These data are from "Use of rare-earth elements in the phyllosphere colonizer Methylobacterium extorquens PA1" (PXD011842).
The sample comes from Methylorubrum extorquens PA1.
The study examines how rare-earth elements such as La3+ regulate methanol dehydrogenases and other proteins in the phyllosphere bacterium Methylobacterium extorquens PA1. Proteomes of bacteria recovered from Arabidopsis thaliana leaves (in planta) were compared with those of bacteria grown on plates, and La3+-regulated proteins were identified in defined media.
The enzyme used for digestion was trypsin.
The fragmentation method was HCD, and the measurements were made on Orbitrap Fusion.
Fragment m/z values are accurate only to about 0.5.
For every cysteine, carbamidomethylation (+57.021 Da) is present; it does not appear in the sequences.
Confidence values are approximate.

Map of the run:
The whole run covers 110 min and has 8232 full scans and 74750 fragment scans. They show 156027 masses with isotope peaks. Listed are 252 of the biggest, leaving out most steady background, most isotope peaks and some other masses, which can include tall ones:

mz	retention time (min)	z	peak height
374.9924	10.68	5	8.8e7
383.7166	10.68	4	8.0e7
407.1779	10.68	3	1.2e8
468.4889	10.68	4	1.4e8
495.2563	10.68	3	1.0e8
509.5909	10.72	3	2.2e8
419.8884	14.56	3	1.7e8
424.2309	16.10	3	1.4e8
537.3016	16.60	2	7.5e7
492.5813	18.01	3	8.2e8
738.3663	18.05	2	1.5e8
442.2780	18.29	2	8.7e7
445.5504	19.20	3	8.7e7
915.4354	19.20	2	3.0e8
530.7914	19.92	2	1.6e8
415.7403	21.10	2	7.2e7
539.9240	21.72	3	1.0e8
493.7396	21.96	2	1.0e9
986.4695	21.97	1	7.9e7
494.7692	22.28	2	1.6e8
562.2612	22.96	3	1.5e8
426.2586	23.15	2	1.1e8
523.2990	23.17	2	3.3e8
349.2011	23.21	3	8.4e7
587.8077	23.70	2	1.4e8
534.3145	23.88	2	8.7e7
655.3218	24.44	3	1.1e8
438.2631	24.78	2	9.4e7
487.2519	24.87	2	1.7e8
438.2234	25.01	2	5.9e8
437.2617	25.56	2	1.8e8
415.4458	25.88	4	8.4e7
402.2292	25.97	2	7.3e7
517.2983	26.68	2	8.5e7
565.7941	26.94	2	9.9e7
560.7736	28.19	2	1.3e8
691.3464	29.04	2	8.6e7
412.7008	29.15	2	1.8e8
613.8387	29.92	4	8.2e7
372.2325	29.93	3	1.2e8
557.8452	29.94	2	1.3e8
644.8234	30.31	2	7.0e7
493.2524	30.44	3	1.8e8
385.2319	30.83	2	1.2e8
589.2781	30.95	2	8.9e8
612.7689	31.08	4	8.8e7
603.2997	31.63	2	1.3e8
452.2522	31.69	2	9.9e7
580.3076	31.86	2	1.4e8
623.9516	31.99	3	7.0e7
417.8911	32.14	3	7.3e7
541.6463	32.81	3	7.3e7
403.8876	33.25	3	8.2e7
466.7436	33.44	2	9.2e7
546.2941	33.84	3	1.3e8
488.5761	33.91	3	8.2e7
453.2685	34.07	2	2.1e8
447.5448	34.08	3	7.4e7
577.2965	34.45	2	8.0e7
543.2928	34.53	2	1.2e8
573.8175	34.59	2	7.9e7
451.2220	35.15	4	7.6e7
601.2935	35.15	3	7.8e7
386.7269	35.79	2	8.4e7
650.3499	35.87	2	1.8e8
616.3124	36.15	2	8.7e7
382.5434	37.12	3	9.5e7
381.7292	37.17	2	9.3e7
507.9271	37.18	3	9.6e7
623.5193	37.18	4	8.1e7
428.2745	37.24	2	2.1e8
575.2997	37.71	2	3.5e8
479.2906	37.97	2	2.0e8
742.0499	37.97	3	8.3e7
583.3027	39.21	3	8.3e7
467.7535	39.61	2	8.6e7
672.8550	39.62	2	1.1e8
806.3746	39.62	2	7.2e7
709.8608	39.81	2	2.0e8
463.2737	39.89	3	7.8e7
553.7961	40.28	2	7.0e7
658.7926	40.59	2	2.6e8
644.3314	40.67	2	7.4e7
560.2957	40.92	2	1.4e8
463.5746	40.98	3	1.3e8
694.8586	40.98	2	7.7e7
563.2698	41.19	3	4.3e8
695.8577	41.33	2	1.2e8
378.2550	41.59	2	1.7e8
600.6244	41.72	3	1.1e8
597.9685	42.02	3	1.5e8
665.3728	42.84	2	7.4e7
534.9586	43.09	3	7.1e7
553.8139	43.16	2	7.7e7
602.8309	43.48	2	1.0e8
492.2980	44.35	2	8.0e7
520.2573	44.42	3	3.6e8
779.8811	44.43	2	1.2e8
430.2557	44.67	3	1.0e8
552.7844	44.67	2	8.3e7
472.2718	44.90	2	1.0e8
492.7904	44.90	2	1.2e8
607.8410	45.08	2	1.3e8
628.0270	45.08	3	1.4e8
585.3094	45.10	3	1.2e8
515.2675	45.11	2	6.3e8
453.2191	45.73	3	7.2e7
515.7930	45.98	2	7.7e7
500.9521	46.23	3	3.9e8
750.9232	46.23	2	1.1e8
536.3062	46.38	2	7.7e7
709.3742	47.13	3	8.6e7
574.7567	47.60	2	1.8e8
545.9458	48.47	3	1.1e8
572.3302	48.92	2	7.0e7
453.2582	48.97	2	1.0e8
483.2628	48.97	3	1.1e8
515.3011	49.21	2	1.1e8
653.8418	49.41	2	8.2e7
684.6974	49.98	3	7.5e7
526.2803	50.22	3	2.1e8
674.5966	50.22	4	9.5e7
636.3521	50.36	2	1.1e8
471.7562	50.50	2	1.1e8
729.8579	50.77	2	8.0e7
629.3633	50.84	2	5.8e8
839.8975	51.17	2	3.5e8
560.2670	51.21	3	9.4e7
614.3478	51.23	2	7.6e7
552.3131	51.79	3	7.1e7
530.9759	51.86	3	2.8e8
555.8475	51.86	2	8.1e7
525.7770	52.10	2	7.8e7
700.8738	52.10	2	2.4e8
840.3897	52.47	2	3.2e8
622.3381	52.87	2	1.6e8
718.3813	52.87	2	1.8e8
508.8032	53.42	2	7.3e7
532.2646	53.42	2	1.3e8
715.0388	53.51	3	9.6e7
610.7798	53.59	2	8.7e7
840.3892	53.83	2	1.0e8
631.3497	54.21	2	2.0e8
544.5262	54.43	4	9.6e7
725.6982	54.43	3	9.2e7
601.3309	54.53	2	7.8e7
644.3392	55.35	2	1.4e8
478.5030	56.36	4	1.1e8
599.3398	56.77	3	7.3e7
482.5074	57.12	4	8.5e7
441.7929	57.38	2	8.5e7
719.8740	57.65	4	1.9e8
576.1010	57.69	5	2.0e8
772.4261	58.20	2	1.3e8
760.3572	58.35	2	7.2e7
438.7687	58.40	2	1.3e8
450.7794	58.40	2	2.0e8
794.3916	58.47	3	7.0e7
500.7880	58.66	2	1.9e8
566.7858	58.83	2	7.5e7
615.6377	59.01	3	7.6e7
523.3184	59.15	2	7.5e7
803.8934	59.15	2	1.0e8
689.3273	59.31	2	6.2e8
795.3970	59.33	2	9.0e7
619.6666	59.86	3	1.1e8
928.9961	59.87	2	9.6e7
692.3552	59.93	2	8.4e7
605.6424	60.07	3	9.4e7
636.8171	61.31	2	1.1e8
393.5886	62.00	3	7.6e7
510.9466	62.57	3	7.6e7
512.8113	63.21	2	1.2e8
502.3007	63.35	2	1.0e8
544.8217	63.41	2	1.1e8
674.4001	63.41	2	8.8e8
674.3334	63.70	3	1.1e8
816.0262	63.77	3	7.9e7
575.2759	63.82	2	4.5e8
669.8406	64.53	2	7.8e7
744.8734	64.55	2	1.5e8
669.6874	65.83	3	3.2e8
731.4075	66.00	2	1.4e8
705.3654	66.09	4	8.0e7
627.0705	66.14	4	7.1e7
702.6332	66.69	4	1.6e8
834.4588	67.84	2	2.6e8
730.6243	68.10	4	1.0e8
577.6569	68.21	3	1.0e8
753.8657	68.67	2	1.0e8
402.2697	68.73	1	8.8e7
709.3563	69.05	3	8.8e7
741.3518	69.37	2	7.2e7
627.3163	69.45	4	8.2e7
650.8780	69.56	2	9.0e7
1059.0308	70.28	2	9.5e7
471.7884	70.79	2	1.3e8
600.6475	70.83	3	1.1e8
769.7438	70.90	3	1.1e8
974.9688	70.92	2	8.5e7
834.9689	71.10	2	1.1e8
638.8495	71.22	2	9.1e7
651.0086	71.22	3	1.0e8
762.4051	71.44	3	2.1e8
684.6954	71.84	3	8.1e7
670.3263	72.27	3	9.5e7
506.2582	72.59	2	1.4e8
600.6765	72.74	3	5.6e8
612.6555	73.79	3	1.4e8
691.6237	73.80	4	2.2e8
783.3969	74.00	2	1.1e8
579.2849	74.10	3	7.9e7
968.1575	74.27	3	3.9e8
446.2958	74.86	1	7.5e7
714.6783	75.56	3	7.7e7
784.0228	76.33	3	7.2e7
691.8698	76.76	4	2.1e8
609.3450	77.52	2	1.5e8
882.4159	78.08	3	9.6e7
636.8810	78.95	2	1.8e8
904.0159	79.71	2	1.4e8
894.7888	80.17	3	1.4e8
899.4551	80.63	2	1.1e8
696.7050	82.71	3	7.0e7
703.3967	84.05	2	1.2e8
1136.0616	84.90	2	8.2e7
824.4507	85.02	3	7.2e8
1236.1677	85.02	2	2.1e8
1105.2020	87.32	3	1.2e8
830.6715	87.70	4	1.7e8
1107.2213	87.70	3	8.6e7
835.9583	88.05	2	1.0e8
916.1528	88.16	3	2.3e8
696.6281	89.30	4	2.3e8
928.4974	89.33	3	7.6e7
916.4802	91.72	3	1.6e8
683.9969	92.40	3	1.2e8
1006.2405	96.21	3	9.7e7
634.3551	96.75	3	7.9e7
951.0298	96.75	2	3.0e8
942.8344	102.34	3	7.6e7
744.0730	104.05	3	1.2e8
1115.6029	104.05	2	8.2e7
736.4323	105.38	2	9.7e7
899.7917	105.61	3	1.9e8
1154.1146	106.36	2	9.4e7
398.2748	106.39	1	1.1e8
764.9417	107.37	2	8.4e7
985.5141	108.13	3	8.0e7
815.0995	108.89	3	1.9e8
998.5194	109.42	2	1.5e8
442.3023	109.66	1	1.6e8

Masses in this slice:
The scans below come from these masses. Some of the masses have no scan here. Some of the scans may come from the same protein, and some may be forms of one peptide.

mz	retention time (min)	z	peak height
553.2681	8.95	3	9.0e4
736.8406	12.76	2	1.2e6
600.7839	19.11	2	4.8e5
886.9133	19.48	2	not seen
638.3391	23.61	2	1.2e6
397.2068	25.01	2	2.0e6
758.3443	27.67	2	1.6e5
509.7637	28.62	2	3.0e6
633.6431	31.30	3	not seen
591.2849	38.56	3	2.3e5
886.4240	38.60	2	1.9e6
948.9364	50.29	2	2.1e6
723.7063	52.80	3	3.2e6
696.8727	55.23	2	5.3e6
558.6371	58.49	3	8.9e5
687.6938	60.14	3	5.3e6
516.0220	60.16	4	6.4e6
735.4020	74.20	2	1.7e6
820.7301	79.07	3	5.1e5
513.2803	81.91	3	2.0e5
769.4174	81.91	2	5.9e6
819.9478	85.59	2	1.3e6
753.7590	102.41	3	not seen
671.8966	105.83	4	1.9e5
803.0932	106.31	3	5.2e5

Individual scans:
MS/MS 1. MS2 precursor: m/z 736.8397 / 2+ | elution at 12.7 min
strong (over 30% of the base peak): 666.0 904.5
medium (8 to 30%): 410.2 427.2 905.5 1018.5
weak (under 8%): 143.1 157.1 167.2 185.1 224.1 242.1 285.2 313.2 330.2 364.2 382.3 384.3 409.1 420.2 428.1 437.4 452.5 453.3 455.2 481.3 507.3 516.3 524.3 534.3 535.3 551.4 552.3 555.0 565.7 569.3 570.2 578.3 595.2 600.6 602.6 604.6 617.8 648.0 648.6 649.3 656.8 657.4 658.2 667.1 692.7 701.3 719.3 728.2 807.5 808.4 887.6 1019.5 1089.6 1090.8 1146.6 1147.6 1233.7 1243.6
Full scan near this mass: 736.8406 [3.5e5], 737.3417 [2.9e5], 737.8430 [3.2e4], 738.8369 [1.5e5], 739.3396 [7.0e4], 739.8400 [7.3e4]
Putative peptide: AAPSGANPASDNSGTR (99%)
Protein: Uncharacterized protein (KEC54_15680, A0AAX3W957, Methylorubrum extorquens)
Fragment annotation: 427.2 (a6), 455.2 (b6), 534.3 (y5), 535.3 (y5 13C), 552.3 (b7-NH3), 569.3 (b7), 570.2 (b7 13C), 666.0 (y14++), 701.3 (y15++), 904.5 (y9), 905.5 (y9 13C), 1018.5 (y10), 1019.5 (y10 13C), 1089.6 (y11), 1090.8 (y11 13C), 1146.6 (y12), 1147.6 (y12 13C)

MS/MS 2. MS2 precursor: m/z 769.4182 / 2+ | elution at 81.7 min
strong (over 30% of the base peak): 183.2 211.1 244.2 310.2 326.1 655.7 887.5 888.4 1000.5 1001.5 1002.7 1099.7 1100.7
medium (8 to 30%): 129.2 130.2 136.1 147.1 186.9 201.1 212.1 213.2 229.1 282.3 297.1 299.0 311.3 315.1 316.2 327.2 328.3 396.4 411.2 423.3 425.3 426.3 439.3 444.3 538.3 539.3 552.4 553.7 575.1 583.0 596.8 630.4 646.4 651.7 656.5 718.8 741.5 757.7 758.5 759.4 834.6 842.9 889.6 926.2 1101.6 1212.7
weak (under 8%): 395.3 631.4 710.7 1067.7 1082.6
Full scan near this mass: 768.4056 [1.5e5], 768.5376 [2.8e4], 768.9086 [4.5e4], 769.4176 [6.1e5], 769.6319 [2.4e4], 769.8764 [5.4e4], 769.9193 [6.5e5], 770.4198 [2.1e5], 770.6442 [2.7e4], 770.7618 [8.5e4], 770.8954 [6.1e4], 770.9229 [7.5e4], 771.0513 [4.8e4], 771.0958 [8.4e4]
Putative peptide: IDPLVLEQWEAPK (99%)
Protein: Urease accessory protein UreE (ureE, B7KRX9, Methylorubrum extorquens)
Fragment annotation: 129.2 (y1-H2O), 147.1 (y1), 201.1 (a2), 211.1 (b2-H2O), 229.1 (b2), 244.2 (y2), 315.1 (y3), 326.1 (b3), 411.2 (a4), 439.3 (b4), 444.3 (y4), 538.3 (b5), 630.4 (y5), 631.4 (y5 13C), 655.7 (y11++), 741.5 (y6-NH3), 758.5 (y6), 759.4 (y6 13C), 887.5 (y7), 888.4 (y7 13C), 1000.5 (y8), 1082.6 (y9-NH3), 1099.7 (y9), 1212.7 (y10)

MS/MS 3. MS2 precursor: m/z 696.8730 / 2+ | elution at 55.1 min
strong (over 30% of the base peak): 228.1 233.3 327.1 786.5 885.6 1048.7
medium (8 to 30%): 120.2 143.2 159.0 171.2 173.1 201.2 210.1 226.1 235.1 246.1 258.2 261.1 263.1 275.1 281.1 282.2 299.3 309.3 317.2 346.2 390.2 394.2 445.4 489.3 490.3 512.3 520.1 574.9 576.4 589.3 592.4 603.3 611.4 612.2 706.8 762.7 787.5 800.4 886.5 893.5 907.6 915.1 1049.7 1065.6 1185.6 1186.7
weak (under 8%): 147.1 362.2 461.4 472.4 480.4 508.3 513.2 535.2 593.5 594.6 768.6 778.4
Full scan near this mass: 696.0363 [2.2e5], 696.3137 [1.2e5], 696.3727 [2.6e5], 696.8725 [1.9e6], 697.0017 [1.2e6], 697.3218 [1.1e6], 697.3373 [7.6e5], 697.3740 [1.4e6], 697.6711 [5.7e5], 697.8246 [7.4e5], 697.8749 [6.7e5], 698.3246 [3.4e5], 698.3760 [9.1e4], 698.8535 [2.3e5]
Putative peptide: GSTVYVPLSVDQK (99%)
Protein: Urease accessory protein UreE (ureE, B7KRX9, Methylorubrum extorquens)
Fragment annotation: 147.1 (y1), 228.1 (b3-H2O), 246.1 (b3), 258.2 (y2-NH3), 275.1 (y2), 317.2 (a4), 327.1 (b4-H2O), 390.2 (y3), 472.4 (y4-NH3), 480.4 (a5), 489.3 (y4), 490.3 (b5-H2O), 508.3 (b5), 576.4 (y5), 589.3 (b6-H2O), 768.6 (y7-H2O), 786.5 (y7), 787.5 (y7 13C), 885.6 (y8), 886.5 (y8 13C), 1048.7 (y9), 1049.7 (y9 13C)

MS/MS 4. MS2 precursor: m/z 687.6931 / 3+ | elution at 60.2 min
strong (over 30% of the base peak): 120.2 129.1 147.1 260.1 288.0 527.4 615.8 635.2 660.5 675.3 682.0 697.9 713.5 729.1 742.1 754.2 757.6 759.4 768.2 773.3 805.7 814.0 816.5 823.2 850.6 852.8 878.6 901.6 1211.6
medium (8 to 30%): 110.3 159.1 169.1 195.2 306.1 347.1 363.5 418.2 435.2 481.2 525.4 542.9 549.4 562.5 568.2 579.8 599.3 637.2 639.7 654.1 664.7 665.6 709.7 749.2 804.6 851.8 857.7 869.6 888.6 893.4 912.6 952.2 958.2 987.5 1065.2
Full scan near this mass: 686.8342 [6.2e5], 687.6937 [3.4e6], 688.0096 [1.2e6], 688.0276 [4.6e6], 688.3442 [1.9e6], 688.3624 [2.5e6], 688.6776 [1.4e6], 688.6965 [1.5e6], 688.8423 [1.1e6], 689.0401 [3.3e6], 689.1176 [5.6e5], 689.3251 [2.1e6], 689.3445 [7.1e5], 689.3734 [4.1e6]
Putative peptide: ASFELGHGLGNQHWPAVIK (99%)
Protein: Urease accessory protein UreE (ureE, B7KRX9, Methylorubrum extorquens)
Fragment annotation: 120.2 (imm(F)), 129.1 (y1-H2O), 147.1 (y1), 260.1 (y2), 306.1 (b3), 435.2 (b4), 527.4 (y5), 635.2 (y17+++), 660.5 (y12++), 675.3 (b13++), 682.0 (parent-H2O+++), 713.5 (y6), 729.1 (y13++), 757.6 (y14++), 768.2 (b14++), 814.0 (y15++), 816.5 (b15++), 850.6 (y7), 869.6 (y16-H2O++), 878.6 (y16++), 901.6 (b17++), 912.6 (b9), 952.2 (y17++), 958.2 (b18++), 1211.6 (b12)

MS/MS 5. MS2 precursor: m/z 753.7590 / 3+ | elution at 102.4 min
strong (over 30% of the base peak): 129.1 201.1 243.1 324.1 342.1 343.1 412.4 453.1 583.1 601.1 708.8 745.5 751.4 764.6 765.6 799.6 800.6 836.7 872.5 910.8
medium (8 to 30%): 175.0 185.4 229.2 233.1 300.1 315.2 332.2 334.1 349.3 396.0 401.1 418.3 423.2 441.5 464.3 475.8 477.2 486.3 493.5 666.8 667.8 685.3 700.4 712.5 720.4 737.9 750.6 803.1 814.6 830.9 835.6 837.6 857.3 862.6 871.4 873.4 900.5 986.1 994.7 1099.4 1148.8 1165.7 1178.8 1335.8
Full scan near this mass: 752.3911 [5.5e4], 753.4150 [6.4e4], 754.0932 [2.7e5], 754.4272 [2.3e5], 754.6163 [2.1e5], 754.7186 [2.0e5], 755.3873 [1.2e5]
Putative peptide: EVLVIELEGLESLAPHEILR (99%)
Protein: Urease accessory protein UreE (ureE, B7KRX9, Methylorubrum extorquens)
Fragment annotation: 175.0 (y1), 201.1 (a2), 229.2 (b2), 334.1 (y5++), 342.1 (b3), 401.1 (y3), 418.3 (y7++), 441.5 (b4), 583.1 (y10++), 764.6 (y6), 765.6 (y6 13C), 835.6 (y7)

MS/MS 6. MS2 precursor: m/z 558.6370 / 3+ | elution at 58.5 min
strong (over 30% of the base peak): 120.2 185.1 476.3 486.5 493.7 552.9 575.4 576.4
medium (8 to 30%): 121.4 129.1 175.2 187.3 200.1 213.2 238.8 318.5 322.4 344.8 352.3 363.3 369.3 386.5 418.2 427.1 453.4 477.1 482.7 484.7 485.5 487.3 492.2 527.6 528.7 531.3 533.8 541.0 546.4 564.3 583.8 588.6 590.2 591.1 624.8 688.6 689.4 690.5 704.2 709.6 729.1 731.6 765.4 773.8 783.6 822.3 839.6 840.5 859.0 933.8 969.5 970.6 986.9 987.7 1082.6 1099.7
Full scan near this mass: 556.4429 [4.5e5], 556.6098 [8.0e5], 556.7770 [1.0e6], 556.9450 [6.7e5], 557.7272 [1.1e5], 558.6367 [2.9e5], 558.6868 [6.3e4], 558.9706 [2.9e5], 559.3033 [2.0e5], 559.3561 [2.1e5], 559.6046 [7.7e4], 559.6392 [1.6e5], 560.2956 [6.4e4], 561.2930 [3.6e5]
Putative peptide: QGVRPDEGFLVITSR (99%)
Protein: Sulfur carrier protein FdhD (fdhD, A0A2N9ANY1, Methylorubrum extorquens)
Fragment annotation: 120.2 (imm(F)), 175.2 (y1), 238.8 (y4++), 344.8 (y6++), 363.3 (y3), 418.2 (y7++), 476.3 (y4), 477.1 (y4 13C), 493.7 (b9++), 552.9 (parent-H2O+++), 575.4 (y5), 688.6 (y6), 773.8 (y14++), 839.6 (b8), 840.5 (b8 13C), 1099.7 (b10)

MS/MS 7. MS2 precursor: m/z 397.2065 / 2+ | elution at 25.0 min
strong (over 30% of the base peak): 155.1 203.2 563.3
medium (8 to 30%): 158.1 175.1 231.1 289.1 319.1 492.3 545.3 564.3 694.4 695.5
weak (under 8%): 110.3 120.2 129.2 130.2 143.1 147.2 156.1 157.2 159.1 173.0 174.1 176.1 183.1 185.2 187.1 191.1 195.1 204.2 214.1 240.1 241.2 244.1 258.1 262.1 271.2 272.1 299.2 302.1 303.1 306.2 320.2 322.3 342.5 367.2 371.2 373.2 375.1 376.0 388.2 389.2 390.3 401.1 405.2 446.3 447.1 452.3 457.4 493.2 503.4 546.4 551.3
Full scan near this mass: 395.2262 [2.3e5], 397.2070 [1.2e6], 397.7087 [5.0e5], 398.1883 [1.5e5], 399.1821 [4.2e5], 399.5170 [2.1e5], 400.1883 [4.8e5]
Putative peptide: VMASVMR (99%)
Protein: Urease accessory protein UreE (ureE, B7KRX9, Methylorubrum extorquens)
Fragment annotation: 158.1 (y1-NH3), 175.1 (y1), 203.2 (a2), 231.1 (b2), 289.1 (y2-NH3), 302.1 (b3), 306.2 (y2), 371.2 (b4-H2O), 405.2 (y3), 492.3 (y4), 493.2 (y4 13C), 545.3 (y5-H2O), 563.3 (y5), 564.3 (y5 13C), 694.4 (y6), 695.5 (y6 13C)

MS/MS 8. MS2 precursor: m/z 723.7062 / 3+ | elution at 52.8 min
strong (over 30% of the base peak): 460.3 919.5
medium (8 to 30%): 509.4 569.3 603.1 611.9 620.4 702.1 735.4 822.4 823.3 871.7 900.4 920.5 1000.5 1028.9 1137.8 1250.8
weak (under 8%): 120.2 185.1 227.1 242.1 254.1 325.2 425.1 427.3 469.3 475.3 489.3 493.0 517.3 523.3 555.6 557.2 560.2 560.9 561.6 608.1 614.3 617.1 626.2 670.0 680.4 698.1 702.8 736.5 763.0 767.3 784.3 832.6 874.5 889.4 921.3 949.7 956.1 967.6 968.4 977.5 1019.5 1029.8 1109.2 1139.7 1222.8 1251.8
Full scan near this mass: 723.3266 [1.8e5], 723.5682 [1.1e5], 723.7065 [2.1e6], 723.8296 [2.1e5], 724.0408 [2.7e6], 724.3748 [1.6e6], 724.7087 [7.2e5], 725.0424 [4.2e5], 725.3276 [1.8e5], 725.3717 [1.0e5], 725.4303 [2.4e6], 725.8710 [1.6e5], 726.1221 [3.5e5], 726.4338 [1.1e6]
Putative peptide: VGTVGNRPGELGLPSDGGPAYR (90%)
Protein: a variant or close relative of Uncharacterized protein (BK022_05835, A0A1S1P8R6, Methylorubrum extorquens)
Fragment annotation: 460.3 (y9++), 569.3 (b12++), 620.4 (y6), 735.4 (y7), 736.5 (y7 13C), 822.4 (y8), 823.3 (y8 13C), 832.6 (b18++), 919.5 (y9), 920.5 (y9 13C), 967.6 (b10), 1137.8 (b12), 1250.8 (b13), 1251.8 (b13 13C)

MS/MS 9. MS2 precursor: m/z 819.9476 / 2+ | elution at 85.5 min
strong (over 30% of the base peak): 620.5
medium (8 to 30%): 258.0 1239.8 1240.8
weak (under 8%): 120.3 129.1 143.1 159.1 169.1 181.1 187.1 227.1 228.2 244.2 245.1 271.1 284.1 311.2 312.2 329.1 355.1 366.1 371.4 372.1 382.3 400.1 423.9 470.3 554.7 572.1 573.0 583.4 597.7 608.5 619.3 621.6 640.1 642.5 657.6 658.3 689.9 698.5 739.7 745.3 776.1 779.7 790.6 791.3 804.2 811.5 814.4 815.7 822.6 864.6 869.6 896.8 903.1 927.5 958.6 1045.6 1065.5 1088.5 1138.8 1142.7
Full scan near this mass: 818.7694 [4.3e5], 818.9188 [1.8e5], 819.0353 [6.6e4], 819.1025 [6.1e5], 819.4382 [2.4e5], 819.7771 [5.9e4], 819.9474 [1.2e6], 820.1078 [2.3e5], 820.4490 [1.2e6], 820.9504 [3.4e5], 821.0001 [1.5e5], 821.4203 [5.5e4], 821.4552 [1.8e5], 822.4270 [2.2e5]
Putative peptide: AAAGEPPSFLDIVPVR (99%)
Protein: 5-hydroxyisourate hydrolase (uraH, A0AAX3WMU7, Methylorubrum extorquens)
Fragment annotation: 143.1 (b2), 371.4 (y3), 382.3 (b5-H2O), 400.1 (b5), 572.1 (y10++), 583.4 (y5), 620.5 (y11++), 698.5 (y6), 958.6 (y8), 1045.6 (y9), 1142.7 (y10), 1239.8 (y11), 1240.8 (y11 13C)

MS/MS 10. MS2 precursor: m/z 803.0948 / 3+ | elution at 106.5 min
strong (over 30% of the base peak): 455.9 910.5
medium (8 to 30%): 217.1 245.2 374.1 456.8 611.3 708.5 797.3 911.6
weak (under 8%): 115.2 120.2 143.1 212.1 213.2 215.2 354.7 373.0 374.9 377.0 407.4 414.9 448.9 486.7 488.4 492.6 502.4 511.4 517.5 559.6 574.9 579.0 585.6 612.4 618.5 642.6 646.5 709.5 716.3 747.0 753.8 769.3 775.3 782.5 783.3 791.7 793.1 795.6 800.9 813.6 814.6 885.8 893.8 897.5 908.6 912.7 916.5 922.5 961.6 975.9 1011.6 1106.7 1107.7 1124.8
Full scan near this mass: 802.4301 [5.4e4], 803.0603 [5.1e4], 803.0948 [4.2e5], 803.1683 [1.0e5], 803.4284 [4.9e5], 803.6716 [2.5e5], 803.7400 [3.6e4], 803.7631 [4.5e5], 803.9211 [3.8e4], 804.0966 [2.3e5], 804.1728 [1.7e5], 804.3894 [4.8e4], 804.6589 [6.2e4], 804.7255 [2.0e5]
Putative peptide: VGTGSTFTLFLPFEPPAQALTGR (55%); else none of these (45%)
Fragment annotation: 120.2 (imm(F)), 455.9 (y9++), 517.5 (y5), 611.3 (b12++), 642.6 (y12++), 795.6 (y8-H2O), 797.3 (parent-H2O+++), 813.6 (y8), 814.6 (y8 13C), 910.5 (y9), 911.6 (y9 13C), 1011.6 (b10), 1124.8 (b11)

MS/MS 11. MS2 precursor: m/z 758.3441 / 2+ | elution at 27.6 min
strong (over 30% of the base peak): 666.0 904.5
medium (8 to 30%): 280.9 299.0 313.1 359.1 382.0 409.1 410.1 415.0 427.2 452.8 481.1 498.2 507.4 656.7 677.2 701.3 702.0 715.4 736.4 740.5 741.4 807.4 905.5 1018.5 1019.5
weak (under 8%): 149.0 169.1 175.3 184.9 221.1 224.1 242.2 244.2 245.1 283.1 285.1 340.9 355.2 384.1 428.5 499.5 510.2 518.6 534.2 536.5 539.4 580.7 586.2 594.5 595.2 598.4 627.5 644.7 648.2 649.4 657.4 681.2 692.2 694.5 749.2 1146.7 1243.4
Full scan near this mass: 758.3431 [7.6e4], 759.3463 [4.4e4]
Against scan 1, the neutral mass is about 43.01 Da heavier. The peaks in common include scan 1's y5, y9, y10, y14++ and y15++. Shifted by that mass: scan 1's b6 to 498.2.
Putative peptide: [Carbamyl]-AAPSGANPASDNSGTR (85%); else none of these (15%)
Protein: Uncharacterized protein (KEC54_15680, A0AAX3W957, Methylorubrum extorquens)
Fragment annotation: 169.1 (b2-NH3), 175.3 (y1), 283.1 (b3), 409.1 (b5-H2O), 427.2 (b5), 452.8 (y9++), 498.2 (b6), 534.2 (y5), 666.0 (y14++), 701.3 (y15++), 736.4 (y7), 807.4 (y8), 904.5 (y9), 905.5 (y9 13C), 1018.5 (y10), 1019.5 (y10 13C)

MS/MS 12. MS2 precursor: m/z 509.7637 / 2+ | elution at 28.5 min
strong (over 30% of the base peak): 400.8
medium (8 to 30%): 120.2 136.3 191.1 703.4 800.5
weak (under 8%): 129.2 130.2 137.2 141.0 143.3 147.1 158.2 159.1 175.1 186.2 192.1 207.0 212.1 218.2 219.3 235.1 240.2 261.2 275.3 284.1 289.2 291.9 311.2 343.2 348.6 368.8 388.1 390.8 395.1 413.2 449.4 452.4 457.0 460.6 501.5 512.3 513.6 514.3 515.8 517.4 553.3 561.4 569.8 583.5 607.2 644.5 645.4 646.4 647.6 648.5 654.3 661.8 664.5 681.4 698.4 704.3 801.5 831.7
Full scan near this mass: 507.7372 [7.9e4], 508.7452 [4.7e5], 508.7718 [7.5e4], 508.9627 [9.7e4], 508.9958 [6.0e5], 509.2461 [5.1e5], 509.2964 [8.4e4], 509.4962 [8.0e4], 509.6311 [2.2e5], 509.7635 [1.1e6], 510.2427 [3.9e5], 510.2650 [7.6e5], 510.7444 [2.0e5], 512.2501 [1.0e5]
Putative peptide: FAPGEEVAAK (99%)
Protein: Urease accessory protein UreE (ureE, B7KRX9, Methylorubrum extorquens)
Fragment annotation: 129.2 (y1-H2O), 147.1 (y1), 191.1 (a2), 219.3 (b2), 400.8 (y8++), 517.4 (y5), 646.4 (y6), 703.4 (y7), 704.3 (y7 13C), 800.5 (y8)

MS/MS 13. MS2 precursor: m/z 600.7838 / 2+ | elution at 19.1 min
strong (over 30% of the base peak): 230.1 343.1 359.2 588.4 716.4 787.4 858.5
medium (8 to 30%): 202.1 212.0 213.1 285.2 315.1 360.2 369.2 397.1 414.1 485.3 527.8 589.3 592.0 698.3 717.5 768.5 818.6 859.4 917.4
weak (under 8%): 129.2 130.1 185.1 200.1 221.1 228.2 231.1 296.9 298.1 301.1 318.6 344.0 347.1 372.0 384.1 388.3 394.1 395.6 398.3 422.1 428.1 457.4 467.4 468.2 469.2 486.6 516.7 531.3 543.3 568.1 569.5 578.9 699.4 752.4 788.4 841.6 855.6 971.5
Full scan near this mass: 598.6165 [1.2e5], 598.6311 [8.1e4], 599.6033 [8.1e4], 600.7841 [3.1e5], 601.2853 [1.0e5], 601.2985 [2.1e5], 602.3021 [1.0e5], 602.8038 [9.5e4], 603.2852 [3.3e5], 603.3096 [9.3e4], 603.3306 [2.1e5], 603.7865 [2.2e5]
Putative peptide: DNIAAQGGDPSR (99%)
Protein: Alpha/beta hydrolase protein (TK0001_4096, A0A2N9ATR5, Methylorubrum extorquens)
Fragment annotation: 202.1 (a2), 212.0 (b2-H2O), 230.1 (b2), 315.1 (a3), 343.1 (b3), 359.2 (y3), 360.2 (y3 13C), 397.1 (b4-NH3), 414.1 (b4), 467.4 (b5-H2O), 468.2 (b5-NH3), 485.3 (b5), 531.3 (y5), 543.3 (y11++), 588.4 (y6), 589.3 (y6 13C), 592.0 (parent-H2O++), 698.3 (y7-H2O), 716.4 (y7), 717.5 (y7 13C), 787.4 (y8), 788.4 (y8 13C), 858.5 (y9), 859.4 (y9 13C), 971.5 (y10)

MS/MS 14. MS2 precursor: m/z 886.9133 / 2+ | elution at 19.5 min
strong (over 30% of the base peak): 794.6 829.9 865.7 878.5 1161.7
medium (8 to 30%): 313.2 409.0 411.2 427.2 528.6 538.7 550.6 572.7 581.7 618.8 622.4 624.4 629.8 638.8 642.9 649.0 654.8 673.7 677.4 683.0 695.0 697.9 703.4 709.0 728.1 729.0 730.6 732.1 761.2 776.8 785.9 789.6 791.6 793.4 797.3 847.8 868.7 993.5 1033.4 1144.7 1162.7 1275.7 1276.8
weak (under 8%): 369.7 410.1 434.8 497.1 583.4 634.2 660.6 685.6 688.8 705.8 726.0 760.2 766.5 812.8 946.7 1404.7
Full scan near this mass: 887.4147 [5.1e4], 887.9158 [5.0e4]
Compared with scan 11, the neutral mass is about 257.14 Da heavier. Recurring here: scan 11's b5. Shifted by that mass, divided by the ion's charge: scan 11's y5 to 791.6 (y7 here), y7 to 993.5 (y9 here), y9 to 1161.7 (y11 here), y10 to 1275.7 (y12 here), y14++ to 794.6 (y16++ here).
Putative peptide: [Carbamyl]-AAPSGANPASDNSGTREK (90%)
Protein: Uncharacterized protein (KEC54_15680, A0AAX3W957, Methylorubrum extorquens)
Fragment annotation: 427.2 (b5), 660.6 (y6-NH3), 677.4 (y6), 791.6 (y7), 794.6 (y16++), 829.9 (y17++), 993.5 (y9), 1161.7 (y11), 1162.7 (y11 13C), 1275.7 (y12), 1276.8 (y12 13C)

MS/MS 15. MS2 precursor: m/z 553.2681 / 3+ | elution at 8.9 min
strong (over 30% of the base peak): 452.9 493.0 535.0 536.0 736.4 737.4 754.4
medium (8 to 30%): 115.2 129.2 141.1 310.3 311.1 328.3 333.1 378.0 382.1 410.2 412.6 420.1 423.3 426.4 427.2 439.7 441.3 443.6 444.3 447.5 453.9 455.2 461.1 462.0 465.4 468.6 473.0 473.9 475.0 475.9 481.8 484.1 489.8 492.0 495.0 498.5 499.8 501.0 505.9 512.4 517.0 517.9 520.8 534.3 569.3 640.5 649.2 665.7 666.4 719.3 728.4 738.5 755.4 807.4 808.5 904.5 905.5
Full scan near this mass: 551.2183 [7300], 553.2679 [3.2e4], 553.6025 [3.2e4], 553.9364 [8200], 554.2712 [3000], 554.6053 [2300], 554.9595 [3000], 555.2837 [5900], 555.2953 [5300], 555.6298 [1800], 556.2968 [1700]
Against scan 1, this peptide measures about 185.12 Da heavier. Shared peaks include that scan's y5 and y9. Moved by the same mass: that scan's b6 to 640.5 (b8 here), b7 to 754.4 (b9 here).
Putative peptide: GKAAPSGANPASDNSGTR (99%)
Protein: Uncharacterized protein (KEC54_15680, A0AAX3W957, Methylorubrum extorquens)
Fragment annotation: 129.2 (b3++), 310.3 (b4-H2O), 328.3 (b4), 333.1 (y3), 378.0 (b9++), 420.1 (y4), 426.4 (b10++), 452.9 (y9++), 512.4 (b6), 534.3 (y5), 569.3 (b7), 640.5 (b8), 649.2 (y6), 719.3 (y7-NH3), 736.4 (y7), 754.4 (b9), 755.4 (b9 13C), 807.4 (y8), 808.5 (y8 13C), 904.5 (y9)

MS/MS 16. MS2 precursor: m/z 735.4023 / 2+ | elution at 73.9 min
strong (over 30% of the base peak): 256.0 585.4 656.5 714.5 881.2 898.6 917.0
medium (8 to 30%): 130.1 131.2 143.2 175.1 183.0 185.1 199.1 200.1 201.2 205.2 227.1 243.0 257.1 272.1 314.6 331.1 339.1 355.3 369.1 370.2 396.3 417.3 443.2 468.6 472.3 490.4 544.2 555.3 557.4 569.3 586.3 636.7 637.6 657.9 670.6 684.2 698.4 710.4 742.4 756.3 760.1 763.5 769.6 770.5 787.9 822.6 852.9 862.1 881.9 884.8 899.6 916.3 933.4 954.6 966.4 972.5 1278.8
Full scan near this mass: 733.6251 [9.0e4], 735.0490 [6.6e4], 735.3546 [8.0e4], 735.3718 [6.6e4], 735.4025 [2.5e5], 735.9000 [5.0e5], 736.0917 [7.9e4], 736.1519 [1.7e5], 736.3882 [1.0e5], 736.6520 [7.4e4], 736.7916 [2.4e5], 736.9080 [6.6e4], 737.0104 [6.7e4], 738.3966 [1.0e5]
Putative peptide: ASENGIELAISLPR (98%)
Protein: Urease accessory protein UreE (ureE, B7KRX9, Methylorubrum extorquens)
Fragment annotation: 175.1 (y1), 272.1 (y2), 472.3 (y4), 544.2 (a6), 555.3 (b6-NH3), 585.4 (y5), 586.3 (y5 13C), 656.5 (y6), 684.2 (b7-NH3), 769.6 (y7), 898.6 (y8), 899.6 (y8 13C)

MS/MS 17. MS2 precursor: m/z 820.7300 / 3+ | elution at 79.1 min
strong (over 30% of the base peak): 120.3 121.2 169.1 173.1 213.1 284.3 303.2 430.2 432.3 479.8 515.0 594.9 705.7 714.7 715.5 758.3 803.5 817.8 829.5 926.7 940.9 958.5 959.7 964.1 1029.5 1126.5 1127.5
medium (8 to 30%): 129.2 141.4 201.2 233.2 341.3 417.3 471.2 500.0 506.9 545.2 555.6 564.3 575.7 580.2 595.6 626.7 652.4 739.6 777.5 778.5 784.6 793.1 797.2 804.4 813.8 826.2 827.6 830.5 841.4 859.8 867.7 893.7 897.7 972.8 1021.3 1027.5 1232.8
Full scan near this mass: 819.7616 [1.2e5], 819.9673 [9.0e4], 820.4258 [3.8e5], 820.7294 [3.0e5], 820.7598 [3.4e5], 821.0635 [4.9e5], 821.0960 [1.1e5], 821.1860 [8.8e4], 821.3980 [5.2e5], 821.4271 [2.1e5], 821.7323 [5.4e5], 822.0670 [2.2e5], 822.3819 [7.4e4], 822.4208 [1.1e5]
Putative peptide: SLSPVYGYIAPDAPAEAYYEQR (99%)
Protein: Uncharacterized protein (BK022_05835, A0A1S1P8R6, Methylorubrum extorquens)
Fragment annotation: 173.1 (a2), 201.2 (b2), 303.2 (y2), 432.3 (y3), 479.8 (y7++), 705.7 (y12++), 758.3 (y5), 829.5 (y6), 830.5 (y6 13C), 958.5 (y7), 959.7 (y7 13C), 1029.5 (y8), 1126.5 (y9), 1127.5 (y9 13C)

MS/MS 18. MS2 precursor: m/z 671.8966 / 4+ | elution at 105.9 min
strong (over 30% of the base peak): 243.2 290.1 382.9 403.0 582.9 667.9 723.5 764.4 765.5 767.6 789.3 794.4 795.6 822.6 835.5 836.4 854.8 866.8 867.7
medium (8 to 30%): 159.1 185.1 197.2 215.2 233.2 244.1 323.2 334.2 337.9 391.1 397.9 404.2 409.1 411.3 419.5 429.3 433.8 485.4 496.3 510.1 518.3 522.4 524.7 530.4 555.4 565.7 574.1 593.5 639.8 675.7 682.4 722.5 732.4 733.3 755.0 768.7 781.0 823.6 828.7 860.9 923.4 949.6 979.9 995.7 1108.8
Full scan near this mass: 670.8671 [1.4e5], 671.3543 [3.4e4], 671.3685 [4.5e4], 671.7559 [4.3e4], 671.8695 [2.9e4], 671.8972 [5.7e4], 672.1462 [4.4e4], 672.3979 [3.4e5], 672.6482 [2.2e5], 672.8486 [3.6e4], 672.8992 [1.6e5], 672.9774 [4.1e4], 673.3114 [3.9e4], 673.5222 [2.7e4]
Against scan 5, the neutral mass is about 425.30 Da heavier. Shared peaks include scan 5's y6, y7 and y10++. Shifted by that mass: that scan's b3 to 767.6 (b7 here), b4 to 866.8 (b8 here).
Putative peptide: IALKEVLVIELEGLESLAPHEILR (99%)
Protein: Urease accessory protein UreE (ureE, B7KRX9, Methylorubrum extorquens)
Fragment annotation: 185.1 (b2), 382.9 (y6++), 433.8 (b8++), 530.4 (y4), 555.4 (b5), 582.9 (y10++), 732.4 (y13++), 764.4 (y6), 767.6 (b7), 768.7 (b7 13C), 789.3 (y14++), 835.5 (y7), 866.8 (b8), 979.9 (b9), 1108.8 (b10)

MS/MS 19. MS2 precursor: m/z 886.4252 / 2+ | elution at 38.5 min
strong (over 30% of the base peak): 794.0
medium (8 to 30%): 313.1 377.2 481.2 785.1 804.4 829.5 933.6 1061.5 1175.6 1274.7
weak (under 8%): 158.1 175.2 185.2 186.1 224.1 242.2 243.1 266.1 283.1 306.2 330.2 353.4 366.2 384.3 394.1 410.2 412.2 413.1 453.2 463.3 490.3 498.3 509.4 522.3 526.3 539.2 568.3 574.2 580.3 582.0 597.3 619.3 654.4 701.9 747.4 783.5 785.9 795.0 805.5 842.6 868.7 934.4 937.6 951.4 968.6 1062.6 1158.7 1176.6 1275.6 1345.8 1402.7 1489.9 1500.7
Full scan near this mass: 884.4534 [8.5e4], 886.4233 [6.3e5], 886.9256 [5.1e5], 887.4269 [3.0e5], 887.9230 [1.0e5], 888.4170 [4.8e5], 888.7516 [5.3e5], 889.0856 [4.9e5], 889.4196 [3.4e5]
Putative peptide: NAPSGAVNQEGQEIAMR (99%)
Protein: Uncharacterized protein (KEC54_15680, A0AAX3W957, Methylorubrum extorquens)
Fragment annotation: 175.2 (y1), 186.1 (b2), 266.1 (b3-NH3), 283.1 (b3), 306.2 (y2), 377.2 (y3), 410.2 (b5-NH3), 481.2 (b6-NH3), 490.3 (y4), 498.3 (b6), 580.3 (b7-NH3), 597.3 (b7), 619.3 (y5), 701.9 (y13++), 747.4 (y6), 785.1 (y15-H2O++), 794.0 (y15++), 804.4 (y7), 805.5 (y7 13C), 829.5 (y16++), 933.6 (y8), 934.4 (y8 13C), 951.4 (b10-NH3), 1061.5 (y9), 1062.6 (y9 13C), 1175.6 (y10), 1176.6 (y10 13C), 1274.7 (y11), 1275.6 (y11 13C), 1345.8 (y12), 1402.7 (y13), 1489.9 (y14)

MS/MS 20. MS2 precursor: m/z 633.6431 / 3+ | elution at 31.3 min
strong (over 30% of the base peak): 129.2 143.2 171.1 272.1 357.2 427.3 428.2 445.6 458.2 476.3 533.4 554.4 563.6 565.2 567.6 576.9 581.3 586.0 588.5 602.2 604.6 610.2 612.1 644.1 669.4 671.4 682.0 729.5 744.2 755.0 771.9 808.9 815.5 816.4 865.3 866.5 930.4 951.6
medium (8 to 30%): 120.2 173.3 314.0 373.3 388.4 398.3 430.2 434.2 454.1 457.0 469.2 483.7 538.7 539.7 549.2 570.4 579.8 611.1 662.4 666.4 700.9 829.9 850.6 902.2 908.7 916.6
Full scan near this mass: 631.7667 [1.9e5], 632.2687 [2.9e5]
Putative peptide: not identified

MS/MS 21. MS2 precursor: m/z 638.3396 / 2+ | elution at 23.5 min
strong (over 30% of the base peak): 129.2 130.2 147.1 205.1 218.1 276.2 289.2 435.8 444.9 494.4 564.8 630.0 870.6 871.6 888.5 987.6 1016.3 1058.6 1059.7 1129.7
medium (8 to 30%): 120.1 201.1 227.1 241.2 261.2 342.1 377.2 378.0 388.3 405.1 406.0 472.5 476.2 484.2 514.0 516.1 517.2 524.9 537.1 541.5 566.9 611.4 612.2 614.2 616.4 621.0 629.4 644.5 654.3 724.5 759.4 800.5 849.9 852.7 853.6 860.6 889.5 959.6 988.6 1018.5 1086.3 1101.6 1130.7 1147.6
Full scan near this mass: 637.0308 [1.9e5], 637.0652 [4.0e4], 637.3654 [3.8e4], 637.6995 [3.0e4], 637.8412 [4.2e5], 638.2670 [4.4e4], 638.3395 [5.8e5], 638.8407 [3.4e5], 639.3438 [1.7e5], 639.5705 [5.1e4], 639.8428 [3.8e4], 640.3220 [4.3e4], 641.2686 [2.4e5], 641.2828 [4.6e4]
Against scan 12, this peptide measures about 257.15 Da heavier. The peaks in common include that scan's y1, y5 and y8. Moved by the same mass: that scan's b2 to 476.2 (b4 here).
Putative peptide: TRFAPGEEVAAK (99%)
Protein: Urease accessory protein UreE (ureE, B7KRX9, Methylorubrum extorquens)
Fragment annotation: 120.1 (imm(F)), 129.2 (y1-H2O), 147.1 (y1), 201.1 (y2-NH3), 218.1 (y2), 241.2 (b2-NH3), 289.2 (y3), 377.2 (a3), 388.3 (y4 or b3-NH3), 405.1 (b3), 444.9 (b8++), 476.2 (b4), 494.4 (b9++), 517.2 (y5), 759.4 (b7), 800.5 (y8), 888.5 (b8), 889.5 (b8 13C), 987.6 (b9), 988.6 (b9 13C), 1018.5 (y10), 1058.6 (b10), 1059.7 (b10 13C), 1129.7 (b11), 1130.7 (b11 13C)

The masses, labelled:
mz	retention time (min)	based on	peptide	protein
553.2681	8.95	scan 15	GKAAPSGANPASDNSGTR	Uncharacterized protein (A0AAX3W957)
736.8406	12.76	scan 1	AAPSGANPASDNSGTR	Uncharacterized protein (A0AAX3W957)
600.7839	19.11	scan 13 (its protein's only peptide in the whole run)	DNIAAQGGDPSR	Alpha/beta hydrolase protein (A0A2N9ATR5) (rests on one peptide)
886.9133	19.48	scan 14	[Carbamyl]-AAPSGANPASDNSGTREK	Uncharacterized protein (A0AAX3W957)
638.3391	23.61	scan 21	TRFAPGEEVAAK	ureE
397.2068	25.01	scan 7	VMASVMR	ureE
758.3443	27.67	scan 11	[Carbamyl]-AAPSGANPASDNSGTR	Uncharacterized protein (A0AAX3W957)
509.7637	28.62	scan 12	FAPGEEVAAK	ureE
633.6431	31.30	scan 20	no label	-
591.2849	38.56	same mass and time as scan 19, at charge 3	NAPSGAVNQEGQEIAMR	Uncharacterized protein (A0AAX3W957)
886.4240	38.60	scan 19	NAPSGAVNQEGQEIAMR	Uncharacterized protein (A0AAX3W957)
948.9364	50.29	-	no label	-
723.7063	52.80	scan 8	VGTVGNRPGELGLPSDGGPAYR	a variant or close relative of Uncharacterized protein (A0A1S1P8R6)
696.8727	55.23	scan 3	GSTVYVPLSVDQK	ureE
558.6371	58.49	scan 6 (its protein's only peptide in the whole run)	QGVRPDEGFLVITSR	fdhD (rests on one peptide)
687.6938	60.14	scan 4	ASFELGHGLGNQHWPAVIK	ureE
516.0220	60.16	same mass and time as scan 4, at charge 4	ASFELGHGLGNQHWPAVIK	ureE
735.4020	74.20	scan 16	ASENGIELAISLPR	ureE
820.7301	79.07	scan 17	SLSPVYGYIAPDAPAEAYYEQR	Uncharacterized protein (A0A1S1P8R6)
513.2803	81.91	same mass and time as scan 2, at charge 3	IDPLVLEQWEAPK	ureE
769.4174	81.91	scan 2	IDPLVLEQWEAPK	ureE
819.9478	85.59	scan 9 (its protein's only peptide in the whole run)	AAAGEPPSFLDIVPVR	uraH (rests on one peptide)
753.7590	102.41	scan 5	EVLVIELEGLESLAPHEILR	ureE
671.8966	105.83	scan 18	IALKEVLVIELEGLESLAPHEILR	ureE
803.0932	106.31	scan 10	VGTGSTFTLFLPFEPPAQALTGR (uncertain)	-

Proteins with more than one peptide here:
- Scans 1, 11, 14, 15 and 19: 4 peptides of Uncharacterized protein (KEC54_15680, A0AAX3W957, Methylorubrum extorquens). These scans cover residues 63-82 and 148-164 of its 170 residues.
- Scans 2, 3, 4, 5, 7, 12, 16, 18 and 21: 9 peptides of Urease accessory protein UreE (ureE, B7KRX9, Methylorubrum extorquens). These scans cover residues 25-37, 43-56, 80-142 and 151-162 of its 217 residues.
- Scans 8 and 17: 2 peptides of Uncharacterized protein (BK022_05835, A0A1S1P8R6, Methylorubrum extorquens) or of its close relatives.